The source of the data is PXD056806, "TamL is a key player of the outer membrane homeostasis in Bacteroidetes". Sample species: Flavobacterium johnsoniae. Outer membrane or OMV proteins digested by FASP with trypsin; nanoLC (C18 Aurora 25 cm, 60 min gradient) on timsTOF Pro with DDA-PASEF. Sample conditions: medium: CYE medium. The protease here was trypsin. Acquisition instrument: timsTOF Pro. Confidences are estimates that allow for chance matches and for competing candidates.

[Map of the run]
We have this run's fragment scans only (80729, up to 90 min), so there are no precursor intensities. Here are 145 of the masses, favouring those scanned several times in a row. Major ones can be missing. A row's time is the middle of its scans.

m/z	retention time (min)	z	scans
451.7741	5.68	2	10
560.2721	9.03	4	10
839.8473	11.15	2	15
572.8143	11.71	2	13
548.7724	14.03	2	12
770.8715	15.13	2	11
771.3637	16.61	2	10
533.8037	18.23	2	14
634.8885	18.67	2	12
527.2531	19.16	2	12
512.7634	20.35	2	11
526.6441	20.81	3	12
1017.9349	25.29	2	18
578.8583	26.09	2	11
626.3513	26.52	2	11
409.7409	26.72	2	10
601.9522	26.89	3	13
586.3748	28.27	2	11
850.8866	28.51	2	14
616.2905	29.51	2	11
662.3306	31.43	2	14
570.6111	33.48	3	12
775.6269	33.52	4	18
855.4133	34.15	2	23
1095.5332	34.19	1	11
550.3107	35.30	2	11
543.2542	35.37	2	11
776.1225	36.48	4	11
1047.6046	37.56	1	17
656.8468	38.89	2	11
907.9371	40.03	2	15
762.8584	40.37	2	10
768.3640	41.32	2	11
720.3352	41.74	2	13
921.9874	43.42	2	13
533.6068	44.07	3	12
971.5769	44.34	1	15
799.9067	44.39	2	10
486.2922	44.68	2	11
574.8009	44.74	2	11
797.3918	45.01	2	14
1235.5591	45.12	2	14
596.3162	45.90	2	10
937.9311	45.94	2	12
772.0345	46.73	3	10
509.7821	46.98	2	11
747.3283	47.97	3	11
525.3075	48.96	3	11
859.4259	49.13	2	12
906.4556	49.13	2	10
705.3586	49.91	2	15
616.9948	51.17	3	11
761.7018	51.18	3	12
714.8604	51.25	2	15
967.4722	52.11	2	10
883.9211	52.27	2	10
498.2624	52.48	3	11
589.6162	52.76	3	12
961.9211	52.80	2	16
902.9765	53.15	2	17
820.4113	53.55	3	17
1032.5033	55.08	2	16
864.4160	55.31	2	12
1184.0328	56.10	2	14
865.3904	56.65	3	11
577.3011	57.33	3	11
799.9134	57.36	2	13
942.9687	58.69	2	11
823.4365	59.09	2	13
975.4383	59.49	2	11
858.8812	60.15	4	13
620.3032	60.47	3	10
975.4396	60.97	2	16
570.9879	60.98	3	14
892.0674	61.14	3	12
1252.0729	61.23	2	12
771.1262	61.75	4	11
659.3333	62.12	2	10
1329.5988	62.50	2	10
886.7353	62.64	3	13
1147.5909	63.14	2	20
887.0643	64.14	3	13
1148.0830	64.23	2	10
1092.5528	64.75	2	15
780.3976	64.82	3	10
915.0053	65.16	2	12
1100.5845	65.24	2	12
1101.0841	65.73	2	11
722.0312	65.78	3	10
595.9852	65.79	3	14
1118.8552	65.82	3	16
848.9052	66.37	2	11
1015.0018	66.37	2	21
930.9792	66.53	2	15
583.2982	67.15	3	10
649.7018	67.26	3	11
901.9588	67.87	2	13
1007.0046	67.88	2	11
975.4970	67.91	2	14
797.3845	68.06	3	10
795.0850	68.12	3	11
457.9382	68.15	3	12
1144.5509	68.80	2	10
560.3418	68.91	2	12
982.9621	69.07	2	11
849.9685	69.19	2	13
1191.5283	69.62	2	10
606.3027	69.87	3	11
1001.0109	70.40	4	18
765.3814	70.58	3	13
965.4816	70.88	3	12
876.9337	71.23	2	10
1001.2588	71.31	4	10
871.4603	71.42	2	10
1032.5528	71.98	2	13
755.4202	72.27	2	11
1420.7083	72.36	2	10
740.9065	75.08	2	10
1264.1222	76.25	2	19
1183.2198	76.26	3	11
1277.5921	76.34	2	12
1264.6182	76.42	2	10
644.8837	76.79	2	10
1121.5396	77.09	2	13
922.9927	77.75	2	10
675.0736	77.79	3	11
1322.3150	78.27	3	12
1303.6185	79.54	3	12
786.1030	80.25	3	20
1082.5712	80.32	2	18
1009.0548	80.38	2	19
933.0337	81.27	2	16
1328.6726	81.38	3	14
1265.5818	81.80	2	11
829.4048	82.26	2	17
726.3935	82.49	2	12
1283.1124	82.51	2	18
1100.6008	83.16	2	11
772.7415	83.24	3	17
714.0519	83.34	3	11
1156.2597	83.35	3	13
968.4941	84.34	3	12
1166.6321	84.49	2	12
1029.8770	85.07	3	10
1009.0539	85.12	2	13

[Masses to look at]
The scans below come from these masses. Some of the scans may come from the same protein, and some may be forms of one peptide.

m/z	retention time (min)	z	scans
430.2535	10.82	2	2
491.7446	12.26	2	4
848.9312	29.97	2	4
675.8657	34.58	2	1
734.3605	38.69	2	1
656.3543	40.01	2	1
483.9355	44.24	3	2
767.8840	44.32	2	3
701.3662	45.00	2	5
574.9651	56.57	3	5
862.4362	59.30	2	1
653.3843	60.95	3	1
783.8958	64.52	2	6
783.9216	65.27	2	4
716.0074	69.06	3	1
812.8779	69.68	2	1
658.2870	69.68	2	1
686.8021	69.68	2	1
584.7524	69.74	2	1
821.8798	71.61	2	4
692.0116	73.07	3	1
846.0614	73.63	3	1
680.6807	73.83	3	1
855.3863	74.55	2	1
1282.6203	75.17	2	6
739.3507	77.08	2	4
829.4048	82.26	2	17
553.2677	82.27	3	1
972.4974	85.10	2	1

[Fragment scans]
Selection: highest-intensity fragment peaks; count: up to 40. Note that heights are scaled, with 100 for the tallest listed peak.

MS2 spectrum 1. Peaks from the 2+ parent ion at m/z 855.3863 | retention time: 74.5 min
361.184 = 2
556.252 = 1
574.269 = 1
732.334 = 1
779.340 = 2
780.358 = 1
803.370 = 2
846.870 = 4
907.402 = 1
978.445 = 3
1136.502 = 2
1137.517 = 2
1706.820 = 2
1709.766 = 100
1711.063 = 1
Marked peaks:
556.252,b6-18
574.269,b6
732.334,b8
779.340,y7
803.370,b9
846.870,precursor-17^2+
907.402,y8
978.445,y9
1136.502,y11
1709.766,precursor
Likeliest peptide: PGSFGQSAAQTNSGNMR
ID confidence: fairly high, 90%

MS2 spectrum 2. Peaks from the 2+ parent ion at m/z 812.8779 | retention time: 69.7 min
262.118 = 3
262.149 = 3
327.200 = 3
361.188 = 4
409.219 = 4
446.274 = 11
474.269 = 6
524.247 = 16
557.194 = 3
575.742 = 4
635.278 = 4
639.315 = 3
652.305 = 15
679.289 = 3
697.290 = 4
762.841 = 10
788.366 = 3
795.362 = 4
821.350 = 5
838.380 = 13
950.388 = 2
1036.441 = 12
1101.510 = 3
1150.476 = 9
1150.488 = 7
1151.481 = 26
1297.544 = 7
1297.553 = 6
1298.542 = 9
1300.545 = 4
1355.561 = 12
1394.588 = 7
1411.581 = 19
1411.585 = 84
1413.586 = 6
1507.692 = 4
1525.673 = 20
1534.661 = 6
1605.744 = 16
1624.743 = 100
Marked peaks:
262.118,int(GGF)
262.149,y2
327.200,b4
409.219,y3
446.274,a5
474.269,b5
524.247,y4
635.278,y5-17
652.305,y5
821.350,y6-17
838.380,y6
950.388,y7-17
1036.441,y8-18
1101.510,b10
1151.481,y9
1298.542,y10
1355.561,y11
1394.588,y12-18
1525.673,y13
1624.743,precursor
Likeliest peptide: VLGGFN[Ammonia-loss]SEWQDFSR
ID confidence: medium, 70%

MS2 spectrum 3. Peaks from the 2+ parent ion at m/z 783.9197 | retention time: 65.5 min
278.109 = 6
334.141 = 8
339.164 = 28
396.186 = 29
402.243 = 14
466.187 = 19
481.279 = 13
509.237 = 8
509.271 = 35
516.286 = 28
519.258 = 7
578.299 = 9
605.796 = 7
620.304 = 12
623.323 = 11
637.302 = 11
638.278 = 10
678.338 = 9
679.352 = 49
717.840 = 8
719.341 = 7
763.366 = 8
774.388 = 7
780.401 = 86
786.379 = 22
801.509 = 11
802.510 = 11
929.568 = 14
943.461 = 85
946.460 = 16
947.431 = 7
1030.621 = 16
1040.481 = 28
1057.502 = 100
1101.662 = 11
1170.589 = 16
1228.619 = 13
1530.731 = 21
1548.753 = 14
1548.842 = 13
Marked peaks:
334.141,b3-18
466.187,b4
638.278,b6
801.509,y7
802.510,y7 M+1
929.568,y8
1030.621,y9
1101.662,y10
Likeliest peptide: TSYNATQTVEIVLK
ID confidence: fairly high, 90%

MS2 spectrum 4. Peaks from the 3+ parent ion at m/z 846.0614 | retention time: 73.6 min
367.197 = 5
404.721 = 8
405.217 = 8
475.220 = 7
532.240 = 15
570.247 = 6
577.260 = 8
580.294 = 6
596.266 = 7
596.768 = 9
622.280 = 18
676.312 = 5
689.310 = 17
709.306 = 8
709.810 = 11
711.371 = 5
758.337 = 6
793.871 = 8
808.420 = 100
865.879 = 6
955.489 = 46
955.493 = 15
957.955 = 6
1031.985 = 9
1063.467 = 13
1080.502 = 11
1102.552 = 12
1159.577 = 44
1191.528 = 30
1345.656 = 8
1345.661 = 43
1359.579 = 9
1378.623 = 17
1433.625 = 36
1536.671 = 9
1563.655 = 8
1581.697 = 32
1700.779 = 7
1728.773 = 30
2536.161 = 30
Marked peaks:
367.197,y3
404.721,y8^2+
475.220,b5
532.240,b10^2+
580.294,y11^2+
596.266,b11^2+
596.768,b11^2+ M+1
622.280,b6
689.310,b12^2+
709.306,b13-17^2+
709.810,b13-17^2+ M+1
711.371,y7
808.420,y8
955.489,y9
957.955,y17^2+
1063.467,b10
1102.552,y10
1159.577,y11
1191.528,b11
1345.656,y12
1359.579,b12-18
1581.697,b14
1700.779,a15
1728.773,b15
Likeliest peptide: DGSSKFPTNEQWGFFPSASVGYK
ID confidence: fairly high, 90%

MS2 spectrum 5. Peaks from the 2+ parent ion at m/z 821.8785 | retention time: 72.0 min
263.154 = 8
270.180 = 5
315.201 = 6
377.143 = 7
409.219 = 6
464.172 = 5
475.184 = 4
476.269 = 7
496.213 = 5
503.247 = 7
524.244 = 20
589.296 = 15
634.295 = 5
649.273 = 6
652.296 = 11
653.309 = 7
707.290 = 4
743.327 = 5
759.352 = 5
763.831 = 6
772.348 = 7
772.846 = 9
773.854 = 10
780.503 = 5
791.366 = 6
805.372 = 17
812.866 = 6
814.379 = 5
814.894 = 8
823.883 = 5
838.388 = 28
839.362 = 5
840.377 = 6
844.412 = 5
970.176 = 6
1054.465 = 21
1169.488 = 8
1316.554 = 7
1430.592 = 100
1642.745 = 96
Marked peaks:
270.180,b3
377.143,int(GGFN[Deamidated])
409.219,y3
524.244,y4
589.296,b6
634.295,y5-18
652.296,y5
707.290,y12-17^2+
763.831,y13-17^2+
772.348,y13^2+
772.846,y13^2+ M+1
805.372,b8
812.866,precursor-18^2+
838.388,y6
1054.465,y8
1169.488,y9
1316.554,y10
1430.592,y12
1642.745,precursor
Likeliest peptide: VLGGFN[Deamidated]SEWQDFSR
ID confidence: high, 99%

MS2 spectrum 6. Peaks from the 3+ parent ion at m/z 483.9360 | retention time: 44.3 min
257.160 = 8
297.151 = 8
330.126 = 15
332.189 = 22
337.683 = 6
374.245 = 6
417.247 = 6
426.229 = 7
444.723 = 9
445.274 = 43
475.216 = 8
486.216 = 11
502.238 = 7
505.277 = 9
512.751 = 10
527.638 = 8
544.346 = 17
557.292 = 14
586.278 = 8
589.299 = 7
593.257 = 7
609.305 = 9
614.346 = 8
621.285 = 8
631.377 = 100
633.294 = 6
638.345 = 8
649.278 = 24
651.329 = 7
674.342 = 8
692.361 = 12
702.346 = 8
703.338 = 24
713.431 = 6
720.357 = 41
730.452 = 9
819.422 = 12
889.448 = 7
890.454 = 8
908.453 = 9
Marked peaks:
257.160,y2-18
330.126,int(AEE)
332.189,y3
444.723,b8-18^2+
445.274,y4
544.346,y5
557.292,b5
614.346,y6-17
631.377,y6
692.361,a6
702.346,b6-18
703.338,b6-17
720.357,b6
730.452,y7
819.422,b7
Likeliest peptide: VKAEEYVSVLGQK
ID confidence: high, 99%

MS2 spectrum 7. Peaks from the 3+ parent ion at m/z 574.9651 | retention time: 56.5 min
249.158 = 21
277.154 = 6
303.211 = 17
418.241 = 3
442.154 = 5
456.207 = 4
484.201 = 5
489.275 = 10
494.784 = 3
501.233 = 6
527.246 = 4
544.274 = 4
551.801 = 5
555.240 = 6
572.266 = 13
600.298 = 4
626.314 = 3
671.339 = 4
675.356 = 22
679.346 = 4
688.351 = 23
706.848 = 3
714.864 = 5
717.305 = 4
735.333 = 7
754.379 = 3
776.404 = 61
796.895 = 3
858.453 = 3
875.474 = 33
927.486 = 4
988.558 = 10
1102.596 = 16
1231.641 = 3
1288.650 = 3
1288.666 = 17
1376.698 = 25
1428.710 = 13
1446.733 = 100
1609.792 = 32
Marked peaks:
249.158,a2
277.154,b2
303.211,y2
418.241,y3
489.275,y4
494.784,y8^2+
551.801,y9^2+
675.356,y5
679.346,y12-18^2+
688.351,y12^2+
714.864,y13-18^2+
735.333,b7
776.404,y6
796.895,y14-17^2+
858.453,y7-17
875.474,y7
988.558,y8
1102.596,y9
1231.641,y10
1288.666,y11
1428.710,y13-18
1446.733,y13
1609.792,y14
Likeliest peptide: IYASGENLVTWADKR
ID confidence: high, 99%

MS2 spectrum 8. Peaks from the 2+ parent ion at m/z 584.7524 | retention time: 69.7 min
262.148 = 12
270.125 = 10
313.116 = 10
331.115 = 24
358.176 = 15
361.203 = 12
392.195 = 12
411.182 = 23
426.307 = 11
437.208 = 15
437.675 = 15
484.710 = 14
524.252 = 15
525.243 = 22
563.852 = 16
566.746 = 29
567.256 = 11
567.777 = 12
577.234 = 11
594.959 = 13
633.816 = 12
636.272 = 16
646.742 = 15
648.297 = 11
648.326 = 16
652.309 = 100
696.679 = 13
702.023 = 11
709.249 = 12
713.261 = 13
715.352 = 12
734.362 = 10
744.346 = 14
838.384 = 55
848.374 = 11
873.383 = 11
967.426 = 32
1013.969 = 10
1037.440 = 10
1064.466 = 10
Against scan 5, the neutral mass is about 474.25 Da lighter. Shared peaks include scan 5's y4, y5 and y6.
Marked peaks:
262.148,y2
313.116,b3-18
392.195,y3-17
411.182,y6-17^2+
524.252,y4
652.309,y5
838.384,y6
967.426,y7
1037.440,y8-17
Likeliest peptide: NSEWQDFSR
ID confidence: high, 99%

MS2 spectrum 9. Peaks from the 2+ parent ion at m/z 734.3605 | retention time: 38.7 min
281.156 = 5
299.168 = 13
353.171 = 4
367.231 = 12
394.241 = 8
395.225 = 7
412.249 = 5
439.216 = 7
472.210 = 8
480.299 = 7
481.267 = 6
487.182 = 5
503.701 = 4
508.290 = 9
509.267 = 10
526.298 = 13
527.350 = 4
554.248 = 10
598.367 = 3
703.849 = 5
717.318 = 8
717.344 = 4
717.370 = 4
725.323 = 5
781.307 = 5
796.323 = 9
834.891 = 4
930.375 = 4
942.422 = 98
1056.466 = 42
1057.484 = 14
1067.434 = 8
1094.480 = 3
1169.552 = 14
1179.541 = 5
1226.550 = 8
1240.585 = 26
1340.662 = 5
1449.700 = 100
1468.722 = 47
Marked peaks:
281.156,b3-18
299.168,b3
394.241,b4-18
395.225,b4-17
412.249,b4
439.216,y3
508.290,b5-18
509.267,b5-17
526.298,b5
554.248,y4
717.318,y5
942.422,y7
1056.466,y8
1169.552,y9
1240.585,y10
Likeliest peptide: QVALNPQYDYEK
ID confidence: high, 99%

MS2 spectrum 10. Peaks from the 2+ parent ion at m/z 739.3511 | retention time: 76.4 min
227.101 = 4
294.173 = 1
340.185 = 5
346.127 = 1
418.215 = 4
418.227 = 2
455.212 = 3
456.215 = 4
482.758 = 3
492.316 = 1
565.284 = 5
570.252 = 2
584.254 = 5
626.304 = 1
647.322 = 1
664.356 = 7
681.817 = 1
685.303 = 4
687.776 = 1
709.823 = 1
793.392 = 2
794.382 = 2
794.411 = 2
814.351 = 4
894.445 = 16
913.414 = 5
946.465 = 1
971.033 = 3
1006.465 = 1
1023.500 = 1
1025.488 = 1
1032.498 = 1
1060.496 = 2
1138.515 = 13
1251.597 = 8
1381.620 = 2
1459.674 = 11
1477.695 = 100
Marked peaks:
227.101,b2
340.185,b3
346.127,int(DET)
418.215,y3
455.212,b4
565.284,y4
584.254,b5
626.304,y10^2+
647.322,y5-17
664.356,y5
681.817,y11-18^2+
685.303,b6
793.392,y6
814.351,b7
894.445,y7
913.414,b8
1006.465,y8-17
1023.500,y8
1060.496,b9
1138.515,y9
1251.597,y10
1477.695,precursor
Likeliest peptide: PEIDETEVFWGR
ID confidence: high, 99%

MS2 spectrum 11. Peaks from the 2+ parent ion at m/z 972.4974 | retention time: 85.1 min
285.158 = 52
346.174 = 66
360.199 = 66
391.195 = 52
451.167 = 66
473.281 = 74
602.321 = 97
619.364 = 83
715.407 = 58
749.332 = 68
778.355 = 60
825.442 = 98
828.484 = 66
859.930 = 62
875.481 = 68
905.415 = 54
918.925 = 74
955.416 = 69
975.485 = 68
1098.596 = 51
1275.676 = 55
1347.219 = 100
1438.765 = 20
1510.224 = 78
Marked peaks:
360.199,y3
391.195,b3
473.281,y4
602.321,y5
715.407,y6
828.484,y7
1438.765,y12
Likeliest peptide: LNYDYNGIYLLELNAR
ID confidence: fairly high, 90%

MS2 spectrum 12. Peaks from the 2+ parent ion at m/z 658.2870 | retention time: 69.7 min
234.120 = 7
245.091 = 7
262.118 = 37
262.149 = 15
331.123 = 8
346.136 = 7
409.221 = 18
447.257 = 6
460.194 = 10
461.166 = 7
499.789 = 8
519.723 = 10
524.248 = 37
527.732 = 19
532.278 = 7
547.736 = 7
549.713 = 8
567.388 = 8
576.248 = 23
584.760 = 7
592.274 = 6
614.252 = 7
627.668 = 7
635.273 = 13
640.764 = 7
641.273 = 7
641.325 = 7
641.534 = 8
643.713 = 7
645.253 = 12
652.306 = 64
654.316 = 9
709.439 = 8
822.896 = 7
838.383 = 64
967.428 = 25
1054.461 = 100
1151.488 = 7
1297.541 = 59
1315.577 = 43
Compared with scan 8, the neutral mass is about 147.07 Da heavier. Recurring here: scan 8's y2, y4, y5, y6 and y7.
Marked peaks:
234.120,a2
245.091,b2-17
262.118,b2
262.149,y2
331.123,int(NSE)
409.221,y3
461.166,b4-17
524.248,y4
527.732,y8^2+
576.248,y9-17^2+
584.760,y9^2+
635.273,y5-17
652.306,y5
838.383,y6
967.428,y7
1054.461,y8
1151.488,y9-17
1315.577,precursor
Likeliest peptide: FNSEWQDFSR
ID confidence: high, 99%

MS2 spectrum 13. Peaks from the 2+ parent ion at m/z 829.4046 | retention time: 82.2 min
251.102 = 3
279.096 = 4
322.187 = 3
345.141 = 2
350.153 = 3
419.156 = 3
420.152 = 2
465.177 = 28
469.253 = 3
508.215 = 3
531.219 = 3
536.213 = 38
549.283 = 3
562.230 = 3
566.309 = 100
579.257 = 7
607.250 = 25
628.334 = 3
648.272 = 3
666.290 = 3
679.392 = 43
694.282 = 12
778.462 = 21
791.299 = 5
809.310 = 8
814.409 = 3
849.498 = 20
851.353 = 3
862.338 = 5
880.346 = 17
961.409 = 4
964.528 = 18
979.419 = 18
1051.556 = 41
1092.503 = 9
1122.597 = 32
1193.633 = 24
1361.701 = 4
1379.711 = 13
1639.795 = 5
Marked peaks:
251.102,a2
279.096,b2
322.187,y2
345.141,int(AASD)
465.177,b3
469.253,y3
508.215,a4
536.213,b4
549.283,y4-17
566.309,y4
579.257,a5
607.250,b5
666.290,a6
679.392,y5
694.282,b6
778.462,y6
791.299,b7-18
809.310,b7
849.498,y7
862.338,b8-18
880.346,b8
961.409,b9-18
964.528,y8
979.419,b9
1051.556,y9
1092.503,b10
1122.597,y10
1193.633,y11
1361.701,y12-18
1379.711,y12
Likeliest peptide: DYWAASDAVLPFFR
ID confidence: high, 99%

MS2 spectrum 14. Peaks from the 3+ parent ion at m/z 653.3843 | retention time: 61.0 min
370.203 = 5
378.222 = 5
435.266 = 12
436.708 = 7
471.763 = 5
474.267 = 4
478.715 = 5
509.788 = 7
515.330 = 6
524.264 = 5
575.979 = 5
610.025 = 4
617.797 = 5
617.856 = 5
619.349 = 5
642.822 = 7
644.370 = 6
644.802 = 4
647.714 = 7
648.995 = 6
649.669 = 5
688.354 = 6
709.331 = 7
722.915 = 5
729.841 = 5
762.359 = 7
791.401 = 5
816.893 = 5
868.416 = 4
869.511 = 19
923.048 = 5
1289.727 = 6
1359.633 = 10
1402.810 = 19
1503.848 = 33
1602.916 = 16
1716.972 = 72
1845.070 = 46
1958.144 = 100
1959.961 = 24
Marked peaks:
378.222,y6-17^2+
435.266,y7^2+
515.330,y4
644.370,y5
647.714,precursor-17^3+
869.511,y7
923.048,y16^2+
1289.727,y11
1402.810,y12
1503.848,y13
1602.916,y14
1716.972,y15
1845.070,y16
1958.144,precursor
Likeliest peptide: LKNVTLGYSLPKELVQR
ID confidence: high, 99%

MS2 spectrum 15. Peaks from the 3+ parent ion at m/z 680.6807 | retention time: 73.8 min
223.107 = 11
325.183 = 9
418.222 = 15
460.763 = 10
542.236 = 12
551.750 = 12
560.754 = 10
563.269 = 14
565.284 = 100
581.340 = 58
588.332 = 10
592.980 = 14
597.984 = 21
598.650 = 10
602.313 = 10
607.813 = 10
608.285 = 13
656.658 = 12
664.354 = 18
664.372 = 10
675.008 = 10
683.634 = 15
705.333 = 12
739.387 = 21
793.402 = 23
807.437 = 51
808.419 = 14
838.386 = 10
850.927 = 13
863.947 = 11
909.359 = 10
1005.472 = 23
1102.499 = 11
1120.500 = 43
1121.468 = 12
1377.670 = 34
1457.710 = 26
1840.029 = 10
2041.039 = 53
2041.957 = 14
Relative to scan 10, this peptide measures about 562.33 Da heavier. The peaks in common include that scan's y3, y4, y5 and y6.
Marked peaks:
418.222,y3
460.763,b8^2+
551.750,y9-18^2+
560.754,y9^2+
565.284,y4
581.340,b5
608.285,y10-18^2+
664.354,y5
675.008,precursor-17^3+
793.402,y6
807.437,b7
1005.472,y8
1102.499,y9-18
1120.500,y9
1457.710,b13-18
Likeliest peptide: RLPVDPEIDET[Dehydrated]EVFWGR
ID confidence: low, 55%
Close rivals: RLPVDPEIDE[Dehydrated]TEVFWGR, very low, 20%; RLPVDPEID[Dehydrated]ETEVFWGR, very low, 10%
These differ only in where the modification sits.

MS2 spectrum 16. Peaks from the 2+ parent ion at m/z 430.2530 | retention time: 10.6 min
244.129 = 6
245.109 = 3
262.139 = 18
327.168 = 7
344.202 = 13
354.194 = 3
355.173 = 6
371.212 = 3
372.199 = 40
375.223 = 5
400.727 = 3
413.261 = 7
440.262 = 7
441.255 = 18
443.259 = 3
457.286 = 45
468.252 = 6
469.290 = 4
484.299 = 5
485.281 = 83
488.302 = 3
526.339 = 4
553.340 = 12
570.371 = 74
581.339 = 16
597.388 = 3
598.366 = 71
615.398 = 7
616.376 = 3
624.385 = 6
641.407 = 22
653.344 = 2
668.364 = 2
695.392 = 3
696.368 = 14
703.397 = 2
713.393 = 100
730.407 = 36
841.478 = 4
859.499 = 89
Marked peaks:
244.129,y2-18
262.139,y2
344.202,a3
355.173,b3-17
372.199,b3
375.223,y3
457.286,a4
468.252,b4-17
485.281,b4
488.302,y4
570.371,a5
581.339,b5-17
598.366,b5
696.368,b6-17
703.397,y6
713.393,b6
859.499,precursor
Likeliest peptide: RNTLLDK
ID confidence: high, 99%

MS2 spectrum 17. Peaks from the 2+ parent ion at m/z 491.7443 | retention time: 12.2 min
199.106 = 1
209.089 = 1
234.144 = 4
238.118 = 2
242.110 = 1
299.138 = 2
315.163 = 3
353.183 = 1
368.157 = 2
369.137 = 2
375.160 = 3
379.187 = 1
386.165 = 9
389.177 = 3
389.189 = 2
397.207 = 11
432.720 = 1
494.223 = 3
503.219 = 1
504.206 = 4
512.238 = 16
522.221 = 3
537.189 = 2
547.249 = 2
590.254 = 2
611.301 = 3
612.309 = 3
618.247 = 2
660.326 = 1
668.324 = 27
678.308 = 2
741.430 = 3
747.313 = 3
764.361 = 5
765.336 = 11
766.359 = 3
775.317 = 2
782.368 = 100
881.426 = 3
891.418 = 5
Marked peaks:
234.144,y2
315.163,b3
386.165,int(NGVD)
397.207,y3
494.223,y4-18
512.238,y4
611.301,y5
668.324,y6
764.361,y7-18
765.336,y7-17
782.368,y7
881.426,y8
Likeliest peptide: TVNGVDYSK
ID confidence: high, 99%

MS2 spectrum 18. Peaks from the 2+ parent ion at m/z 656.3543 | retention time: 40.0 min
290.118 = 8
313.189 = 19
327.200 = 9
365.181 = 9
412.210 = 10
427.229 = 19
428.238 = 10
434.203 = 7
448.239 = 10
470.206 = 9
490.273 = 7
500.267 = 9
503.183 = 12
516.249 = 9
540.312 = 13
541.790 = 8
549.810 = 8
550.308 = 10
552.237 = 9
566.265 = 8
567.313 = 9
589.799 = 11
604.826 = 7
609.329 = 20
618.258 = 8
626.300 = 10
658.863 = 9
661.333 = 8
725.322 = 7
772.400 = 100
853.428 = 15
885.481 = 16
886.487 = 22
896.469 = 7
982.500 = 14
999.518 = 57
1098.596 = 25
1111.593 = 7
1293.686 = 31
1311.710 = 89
Marked peaks:
313.189,b3
427.229,b4
500.267,y8^2+
540.312,b5
549.810,y9^2+
550.308,y9^2+ M+1
609.329,y5
772.400,y6
885.481,y7
982.500,y8-17
999.518,y8
1098.596,y9
1311.710,precursor
Likeliest peptide: NVVNIYGNYKK
ID confidence: high, 99%

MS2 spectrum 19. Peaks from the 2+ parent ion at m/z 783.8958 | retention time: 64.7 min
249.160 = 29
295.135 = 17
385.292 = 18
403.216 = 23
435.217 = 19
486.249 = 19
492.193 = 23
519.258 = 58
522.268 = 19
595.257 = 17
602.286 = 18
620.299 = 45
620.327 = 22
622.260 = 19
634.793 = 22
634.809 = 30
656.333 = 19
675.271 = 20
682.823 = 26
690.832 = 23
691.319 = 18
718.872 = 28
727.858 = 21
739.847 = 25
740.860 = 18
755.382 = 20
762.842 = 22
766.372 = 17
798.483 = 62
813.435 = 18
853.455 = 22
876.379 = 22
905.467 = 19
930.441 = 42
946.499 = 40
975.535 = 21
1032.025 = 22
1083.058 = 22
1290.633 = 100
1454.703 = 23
Against scan 7, this peptide measures about 156.10 Da lighter. Shifted by that mass: that scan's y5 to 519.258 (y4 here), y6 to 620.299 (y5 here), y9 to 946.499 (y8 here), y13 to 1290.633 (y12 here).
Marked peaks:
249.160,a2
435.217,b4
519.258,y4
602.286,y5-18
620.299,y5
930.441,b9-17
946.499,y8
1290.633,y12
Likeliest peptide: IYASGENLVTWADK
ID confidence: fairly high, 90%

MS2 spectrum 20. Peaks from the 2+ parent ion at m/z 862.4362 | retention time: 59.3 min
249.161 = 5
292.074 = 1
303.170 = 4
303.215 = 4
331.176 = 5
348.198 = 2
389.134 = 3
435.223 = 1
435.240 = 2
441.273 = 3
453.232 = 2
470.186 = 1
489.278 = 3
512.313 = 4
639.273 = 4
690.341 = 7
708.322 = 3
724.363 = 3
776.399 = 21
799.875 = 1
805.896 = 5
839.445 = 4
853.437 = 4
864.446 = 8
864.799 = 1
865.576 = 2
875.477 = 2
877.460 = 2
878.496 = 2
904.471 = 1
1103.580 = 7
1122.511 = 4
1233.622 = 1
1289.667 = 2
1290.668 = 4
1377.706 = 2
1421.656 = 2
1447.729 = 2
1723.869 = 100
Relative to scan 7, this peptide measures about 0.98 Da heavier. The peaks in common include that scan's y2, y4, y6 and y7. Shifted by that mass: that scan's y9 to 1103.580, y11 to 1289.667, y13 to 1447.729.
Marked peaks:
249.161,a2
303.215,y2
348.198,b3
389.134,int(SGEN[Deamidated])
435.223,b4
489.278,y4
724.363,y13^2+
776.399,y6
805.896,y14^2+
853.437,precursor-18^2+
875.477,y7
1103.580,y9
1289.667,y11
1421.656,b13
1447.729,y13
1723.869,precursor
Likeliest peptide: IYASGEN[Deamidated]LVTWADKR
ID confidence: fairly high, 95%

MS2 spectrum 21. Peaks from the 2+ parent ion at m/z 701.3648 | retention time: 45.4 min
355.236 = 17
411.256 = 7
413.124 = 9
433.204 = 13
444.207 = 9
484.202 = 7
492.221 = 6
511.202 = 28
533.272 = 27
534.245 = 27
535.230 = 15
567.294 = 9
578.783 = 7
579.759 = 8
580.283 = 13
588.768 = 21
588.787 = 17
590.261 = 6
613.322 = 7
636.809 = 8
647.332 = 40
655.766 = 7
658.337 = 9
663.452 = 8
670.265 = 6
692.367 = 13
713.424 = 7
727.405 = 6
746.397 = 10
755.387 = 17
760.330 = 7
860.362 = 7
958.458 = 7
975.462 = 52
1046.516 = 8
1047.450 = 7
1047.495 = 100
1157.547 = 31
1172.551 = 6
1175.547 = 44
Marked peaks:
355.236,b3
433.204,y4
444.207,int(ITNN[Deamidated])
534.245,y5
579.759,y11-17^2+
647.332,y6
692.367,precursor-18^2+
746.397,y7
755.387,b7
958.458,y9-18
1047.495,y10
1157.547,y11-18
1175.547,y11
Likeliest peptide: LLQADDVITNN[Deamidated]GK
ID confidence: medium, 80%
Close rivals: LLQADDVITN[Deamidated]NGK, very low, 15%
These differ only in where the modification sits.

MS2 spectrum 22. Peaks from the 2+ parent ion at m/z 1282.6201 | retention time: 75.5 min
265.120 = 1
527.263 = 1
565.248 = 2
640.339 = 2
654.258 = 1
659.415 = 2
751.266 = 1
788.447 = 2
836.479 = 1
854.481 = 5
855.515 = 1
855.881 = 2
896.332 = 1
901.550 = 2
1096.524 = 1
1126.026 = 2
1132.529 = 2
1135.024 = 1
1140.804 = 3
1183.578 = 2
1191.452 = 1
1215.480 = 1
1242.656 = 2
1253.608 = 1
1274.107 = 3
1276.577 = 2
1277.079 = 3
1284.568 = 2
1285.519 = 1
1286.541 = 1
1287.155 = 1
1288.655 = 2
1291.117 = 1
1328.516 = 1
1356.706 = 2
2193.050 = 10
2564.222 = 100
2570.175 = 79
Marked peaks:
527.263,b6
836.479,b9-18
854.481,b9
855.881,y17^2+
1096.524,y22^2+
1242.656,b13
1274.107,precursor-17^2+
2564.222,precursor
Likeliest peptide: GMLAPGITLPGSFGQSAAQTNSGN[Deamidated]MR
ID confidence: very low, 35%
Close rivals: GMLAPGITLPGSFGQSAAQTN[Deamidated]SGNMR, very low, 5%; GMLAPGITLPGSFGQSAAQTNSGNMR[Deamidated], very low, 5%
These differ only in where the modification sits.

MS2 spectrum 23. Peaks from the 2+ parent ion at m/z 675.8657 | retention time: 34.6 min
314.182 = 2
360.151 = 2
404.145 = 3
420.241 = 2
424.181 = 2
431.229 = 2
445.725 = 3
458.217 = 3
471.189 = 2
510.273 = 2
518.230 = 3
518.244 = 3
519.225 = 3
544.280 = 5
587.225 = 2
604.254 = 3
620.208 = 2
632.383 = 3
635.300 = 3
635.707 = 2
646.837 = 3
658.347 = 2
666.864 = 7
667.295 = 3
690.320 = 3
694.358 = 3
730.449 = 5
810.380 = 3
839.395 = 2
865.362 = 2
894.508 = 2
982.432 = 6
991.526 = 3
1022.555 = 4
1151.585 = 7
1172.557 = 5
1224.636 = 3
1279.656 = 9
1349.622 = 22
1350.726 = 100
Marked peaks:
314.182,y3-18
458.217,b4
510.273,b9^2+
604.254,b5-17
666.864,precursor-18^2+
730.449,y7
1022.555,y9
1151.585,y10
1350.726,precursor
Likeliest peptide: KAEEYVSVLGQK
ID confidence: medium, 75%

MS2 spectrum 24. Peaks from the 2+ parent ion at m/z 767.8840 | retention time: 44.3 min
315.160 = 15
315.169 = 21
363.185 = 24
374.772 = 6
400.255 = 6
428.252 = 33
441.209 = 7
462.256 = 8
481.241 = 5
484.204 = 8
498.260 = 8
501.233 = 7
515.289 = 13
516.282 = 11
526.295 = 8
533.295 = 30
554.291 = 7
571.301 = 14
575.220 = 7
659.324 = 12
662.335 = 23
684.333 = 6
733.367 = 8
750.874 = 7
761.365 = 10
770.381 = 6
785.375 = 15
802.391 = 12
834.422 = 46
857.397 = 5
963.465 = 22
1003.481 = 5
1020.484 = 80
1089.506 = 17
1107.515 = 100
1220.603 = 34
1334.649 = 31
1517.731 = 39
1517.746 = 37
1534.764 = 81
Marked peaks:
315.169,b3
363.185,y3
400.255,a4
428.252,b4
462.256,y4
498.260,b5-17
515.289,b5
533.295,y5
554.291,b6-18
659.324,y13-17^2+
662.335,y6
684.333,b7-17
733.367,y7
785.375,b8-17
802.391,b8
834.422,y8
963.465,y9
1020.484,y10
1089.506,y11-18
1107.515,y11
1220.603,y12
1334.649,y13
1534.764,precursor
Likeliest peptide: SLNLSGETAEAVSEK
ID confidence: high, 99%

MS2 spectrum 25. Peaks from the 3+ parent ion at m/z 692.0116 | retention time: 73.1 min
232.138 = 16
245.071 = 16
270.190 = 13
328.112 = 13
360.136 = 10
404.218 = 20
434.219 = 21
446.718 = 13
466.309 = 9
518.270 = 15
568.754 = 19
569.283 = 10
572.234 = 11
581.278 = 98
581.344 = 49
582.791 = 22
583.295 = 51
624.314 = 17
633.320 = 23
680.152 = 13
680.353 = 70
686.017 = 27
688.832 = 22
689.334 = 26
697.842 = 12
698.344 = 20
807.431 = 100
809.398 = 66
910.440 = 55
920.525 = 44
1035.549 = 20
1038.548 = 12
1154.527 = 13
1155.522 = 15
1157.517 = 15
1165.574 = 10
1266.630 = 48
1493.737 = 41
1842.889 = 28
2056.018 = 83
Marked peaks:
232.138,y2
270.190,b2
404.218,b7^2+
434.219,y3
446.718,y7-18^2+
466.309,b4
518.270,b9^2+
568.754,y9-18^2+
581.278,y4
581.344,b5
582.791,b10^2+
624.314,b11-18^2+
633.320,b11^2+
680.353,y5
686.017,precursor-18^3+
688.832,b12-18^2+
689.334,b12-17^2+
697.842,b12^2+
807.431,b7
809.398,y6
910.440,y7
920.525,b8
1035.549,b9
1154.527,y9
1155.522,y9 M+1
1493.737,b13
1842.889,b15
Likeliest peptide: RLPVDPEIDETEVFW[Oxidation]GR
ID confidence: fairly high, 90%

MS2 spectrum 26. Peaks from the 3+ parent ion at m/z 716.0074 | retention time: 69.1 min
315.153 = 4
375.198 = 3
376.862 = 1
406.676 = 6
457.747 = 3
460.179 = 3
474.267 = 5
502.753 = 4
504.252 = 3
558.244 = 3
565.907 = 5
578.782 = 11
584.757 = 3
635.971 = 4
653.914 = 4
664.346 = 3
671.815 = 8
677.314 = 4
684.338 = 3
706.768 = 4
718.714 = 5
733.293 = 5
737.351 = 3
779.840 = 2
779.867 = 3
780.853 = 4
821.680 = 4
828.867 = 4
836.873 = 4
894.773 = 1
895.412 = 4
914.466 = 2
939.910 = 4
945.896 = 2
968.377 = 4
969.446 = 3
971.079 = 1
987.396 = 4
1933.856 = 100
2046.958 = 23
Marked peaks:
474.267,b5
578.782,y9^2+
671.815,y10^2+
779.867,y12^2+
836.873,y13^2+
1933.856,y16
2046.958,y17
Likeliest peptide: VLGGFNSEWQDFSRNYAR
ID confidence: fairly high, 90%

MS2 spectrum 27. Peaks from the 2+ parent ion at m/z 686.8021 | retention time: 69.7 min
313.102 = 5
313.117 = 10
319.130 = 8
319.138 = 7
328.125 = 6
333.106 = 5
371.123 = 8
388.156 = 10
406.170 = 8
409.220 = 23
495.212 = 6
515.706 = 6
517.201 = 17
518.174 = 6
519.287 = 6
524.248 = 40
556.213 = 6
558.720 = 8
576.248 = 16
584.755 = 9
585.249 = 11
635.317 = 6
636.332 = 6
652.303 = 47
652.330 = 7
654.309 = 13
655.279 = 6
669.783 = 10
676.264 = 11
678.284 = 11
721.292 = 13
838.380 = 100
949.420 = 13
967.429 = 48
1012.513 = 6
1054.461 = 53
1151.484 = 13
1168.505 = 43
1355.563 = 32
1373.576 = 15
Compared with scan 12, the neutral mass is about 57.03 Da heavier. The peaks in common include scan 12's y3, y4, y5, y6, y7, y8 and y9^2+.
Marked peaks:
319.138,b3
388.156,b4-18
406.170,b4
409.220,y3
517.201,b5-18
524.248,y4
576.248,y9-17^2+
584.755,y9^2+
652.303,y5
678.284,precursor-17^2+
721.292,b6
838.380,y6
949.420,y7-18
967.429,y7
1054.461,y8
1151.484,y9-17
1168.505,y9
Likeliest peptide: GFNSEWQDFSR
ID confidence: high, 99%

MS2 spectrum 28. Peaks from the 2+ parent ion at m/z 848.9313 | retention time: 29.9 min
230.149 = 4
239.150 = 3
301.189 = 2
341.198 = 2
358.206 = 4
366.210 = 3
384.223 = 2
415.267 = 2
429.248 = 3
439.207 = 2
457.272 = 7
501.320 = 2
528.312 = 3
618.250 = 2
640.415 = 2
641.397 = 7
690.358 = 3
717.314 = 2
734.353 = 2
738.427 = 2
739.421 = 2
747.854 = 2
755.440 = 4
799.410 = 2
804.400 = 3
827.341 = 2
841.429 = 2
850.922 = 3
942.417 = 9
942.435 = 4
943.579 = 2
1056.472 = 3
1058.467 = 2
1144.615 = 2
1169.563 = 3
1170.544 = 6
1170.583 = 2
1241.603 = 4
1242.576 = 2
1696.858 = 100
Compared with scan 9, the neutral mass is about 229.14 Da heavier. Shared peaks include scan 9's y5, y7, y8 and y9. Moved by the same mass: scan 9's b3 to 528.312 (b5 here), b4 to 641.397 (b6 here), b5 to 755.440 (b7 here).
Marked peaks:
230.149,b2
358.206,b3
457.272,b4
528.312,b5
641.397,b6
717.314,y5
734.353,y12^2+
738.427,b7-17
755.440,b7
827.341,y6-18
942.417,y7
1056.472,y8
1169.563,y9
1241.603,b11-17
1696.858,precursor
Likeliest peptide: TKQVALNPQYDYEK
ID confidence: high, 99%

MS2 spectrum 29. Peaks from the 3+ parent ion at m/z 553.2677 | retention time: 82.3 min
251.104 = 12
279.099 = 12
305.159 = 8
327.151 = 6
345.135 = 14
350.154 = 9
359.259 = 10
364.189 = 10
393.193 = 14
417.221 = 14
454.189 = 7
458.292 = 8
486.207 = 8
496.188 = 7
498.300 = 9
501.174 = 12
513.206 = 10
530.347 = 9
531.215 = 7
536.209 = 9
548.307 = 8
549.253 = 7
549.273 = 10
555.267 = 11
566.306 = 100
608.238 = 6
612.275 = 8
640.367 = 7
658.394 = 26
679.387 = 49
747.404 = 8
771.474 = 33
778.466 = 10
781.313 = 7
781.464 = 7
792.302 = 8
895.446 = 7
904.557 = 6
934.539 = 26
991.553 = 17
The same neutral mass as scan 13, at another charge and at about the same time. Shared peaks include that scan's b2, b4, y4, y5 and y6.
Marked peaks:
251.104,a2
279.099,b2
305.159,y2-17
536.209,b4
549.273,y4-17
566.306,y4
679.387,y5
778.466,y6
Likeliest peptide: DYWAASDAVLPFFR
ID confidence: fairly high, 90%

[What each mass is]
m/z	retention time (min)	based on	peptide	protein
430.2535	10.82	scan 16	RNTLLDK	SusC-like TonB-dependent receptor (A5FAF5)
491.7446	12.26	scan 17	TVNGVDYSK	SusC-like TonB-dependent receptor (A5FAF5)
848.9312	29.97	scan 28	TKQVALNPQYDYEK	DUF541 domain-containing protein (A0A1M6XYU0)
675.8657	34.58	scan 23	KAEEYVSVLGQK (uncertain)	DUF541 domain-containing protein (A0A1M6XYU0), if the peptide is right
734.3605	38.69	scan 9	QVALNPQYDYEK	DUF541 domain-containing protein (A0A1M6XYU0)
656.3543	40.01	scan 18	NVVNIYGNYKK	SusC-like TonB-dependent receptor (A5FAF5)
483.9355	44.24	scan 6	VKAEEYVSVLGQK	DUF541 domain-containing protein (A0A1M6XYU0)
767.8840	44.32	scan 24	SLNLSGETAEAVSEK	Transcription termination factor Rho (A0A1M5INY9)
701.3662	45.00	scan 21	LLQADDVITNN[Deamidated]GK (site uncertain)	SusC-like TonB-dependent receptor (A5FAF5)
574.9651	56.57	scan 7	IYASGENLVTWADKR	SusC-like TonB-dependent receptor (A5FAF5)
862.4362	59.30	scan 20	IYASGEN[Deamidated]LVTWADKR	SusC-like TonB-dependent receptor (A5FAF5)
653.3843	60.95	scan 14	LKNVTLGYSLPKELVQR	SusC-like TonB-dependent receptor (A5FAF5)
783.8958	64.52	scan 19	IYASGENLVTWADK	SusC-like TonB-dependent receptor (A5FAF5)
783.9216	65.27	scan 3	TSYNATQTVEIVLK	DUF541 domain-containing protein (A0A1M6XYU0)
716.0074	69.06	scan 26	VLGGFNSEWQDFSRNYAR	SusC-like TonB-dependent receptor (A5FAF5)
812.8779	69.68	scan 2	VLGGFN[Ammonia-loss]SEWQDFSR (uncertain)	SusC-like TonB-dependent receptor (A5FAF5), if the peptide is right
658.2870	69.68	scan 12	FNSEWQDFSR	SusC-like TonB-dependent receptor (A5FAF5)
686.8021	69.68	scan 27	GFNSEWQDFSR	SusC-like TonB-dependent receptor (A5FAF5)
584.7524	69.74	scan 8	NSEWQDFSR	SusC-like TonB-dependent receptor (A5FAF5)
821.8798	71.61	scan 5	VLGGFN[Deamidated]SEWQDFSR	SusC-like TonB-dependent receptor (A5FAF5)
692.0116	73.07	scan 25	RLPVDPEIDETEVFW[Oxidation]GR	SusC-like TonB-dependent receptor (A5FAF5)
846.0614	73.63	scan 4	DGSSKFPTNEQWGFFPSASVGYK	SusC-like TonB-dependent receptor (A5FAF5)
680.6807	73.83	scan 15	RLPVDPEIDET[Dehydrated]EVFWGR (site uncertain)	SusC-like TonB-dependent receptor (A5FAF5)
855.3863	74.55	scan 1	PGSFGQSAAQTNSGNMR	SusC-like TonB-dependent receptor (A5FAF5)
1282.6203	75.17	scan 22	GMLAPGITLPGSFGQSAAQTNSGN[Deamidated]MR (only a guess)	SusC-like TonB-dependent receptor (A5FAF5), if the peptide is right
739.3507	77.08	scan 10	PEIDETEVFWGR	SusC-like TonB-dependent receptor (A5FAF5)
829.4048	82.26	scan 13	DYWAASDAVLPFFR	SusC-like TonB-dependent receptor (A5FAF5)
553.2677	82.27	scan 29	DYWAASDAVLPFFR	SusC-like TonB-dependent receptor (A5FAF5)
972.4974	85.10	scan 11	LNYDYNGIYLLELNAR	SusC-like TonB-dependent receptor (A5FAF5)

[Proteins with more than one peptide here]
- Scans 1, 4, 5, 7, 8, 10, 11, 12, 13, 14, 15, 16, 17, 18, 19, 20, 21, 25, 26, 27 and 29: 18 peptides of SusC-like TonB-dependent receptor (Fjoh_4814, A5FAF5). These scans cover residues 543-553, 562-586, 624-639, 641-663, 773-789, 859-880, 953-966, 1025-1041 and 1049-1079 of its 1095 residues. Scans 2 and 22 may belong here too.
- Scans 3, 6, 9 and 28: 4 peptides of DUF541 domain-containing protein (SAMN05444388_11433, A0A1M6XYU0). These scans cover residues 85-98, 101-114 and 161-173 of its 229 residues. Scan 23 may belong here too.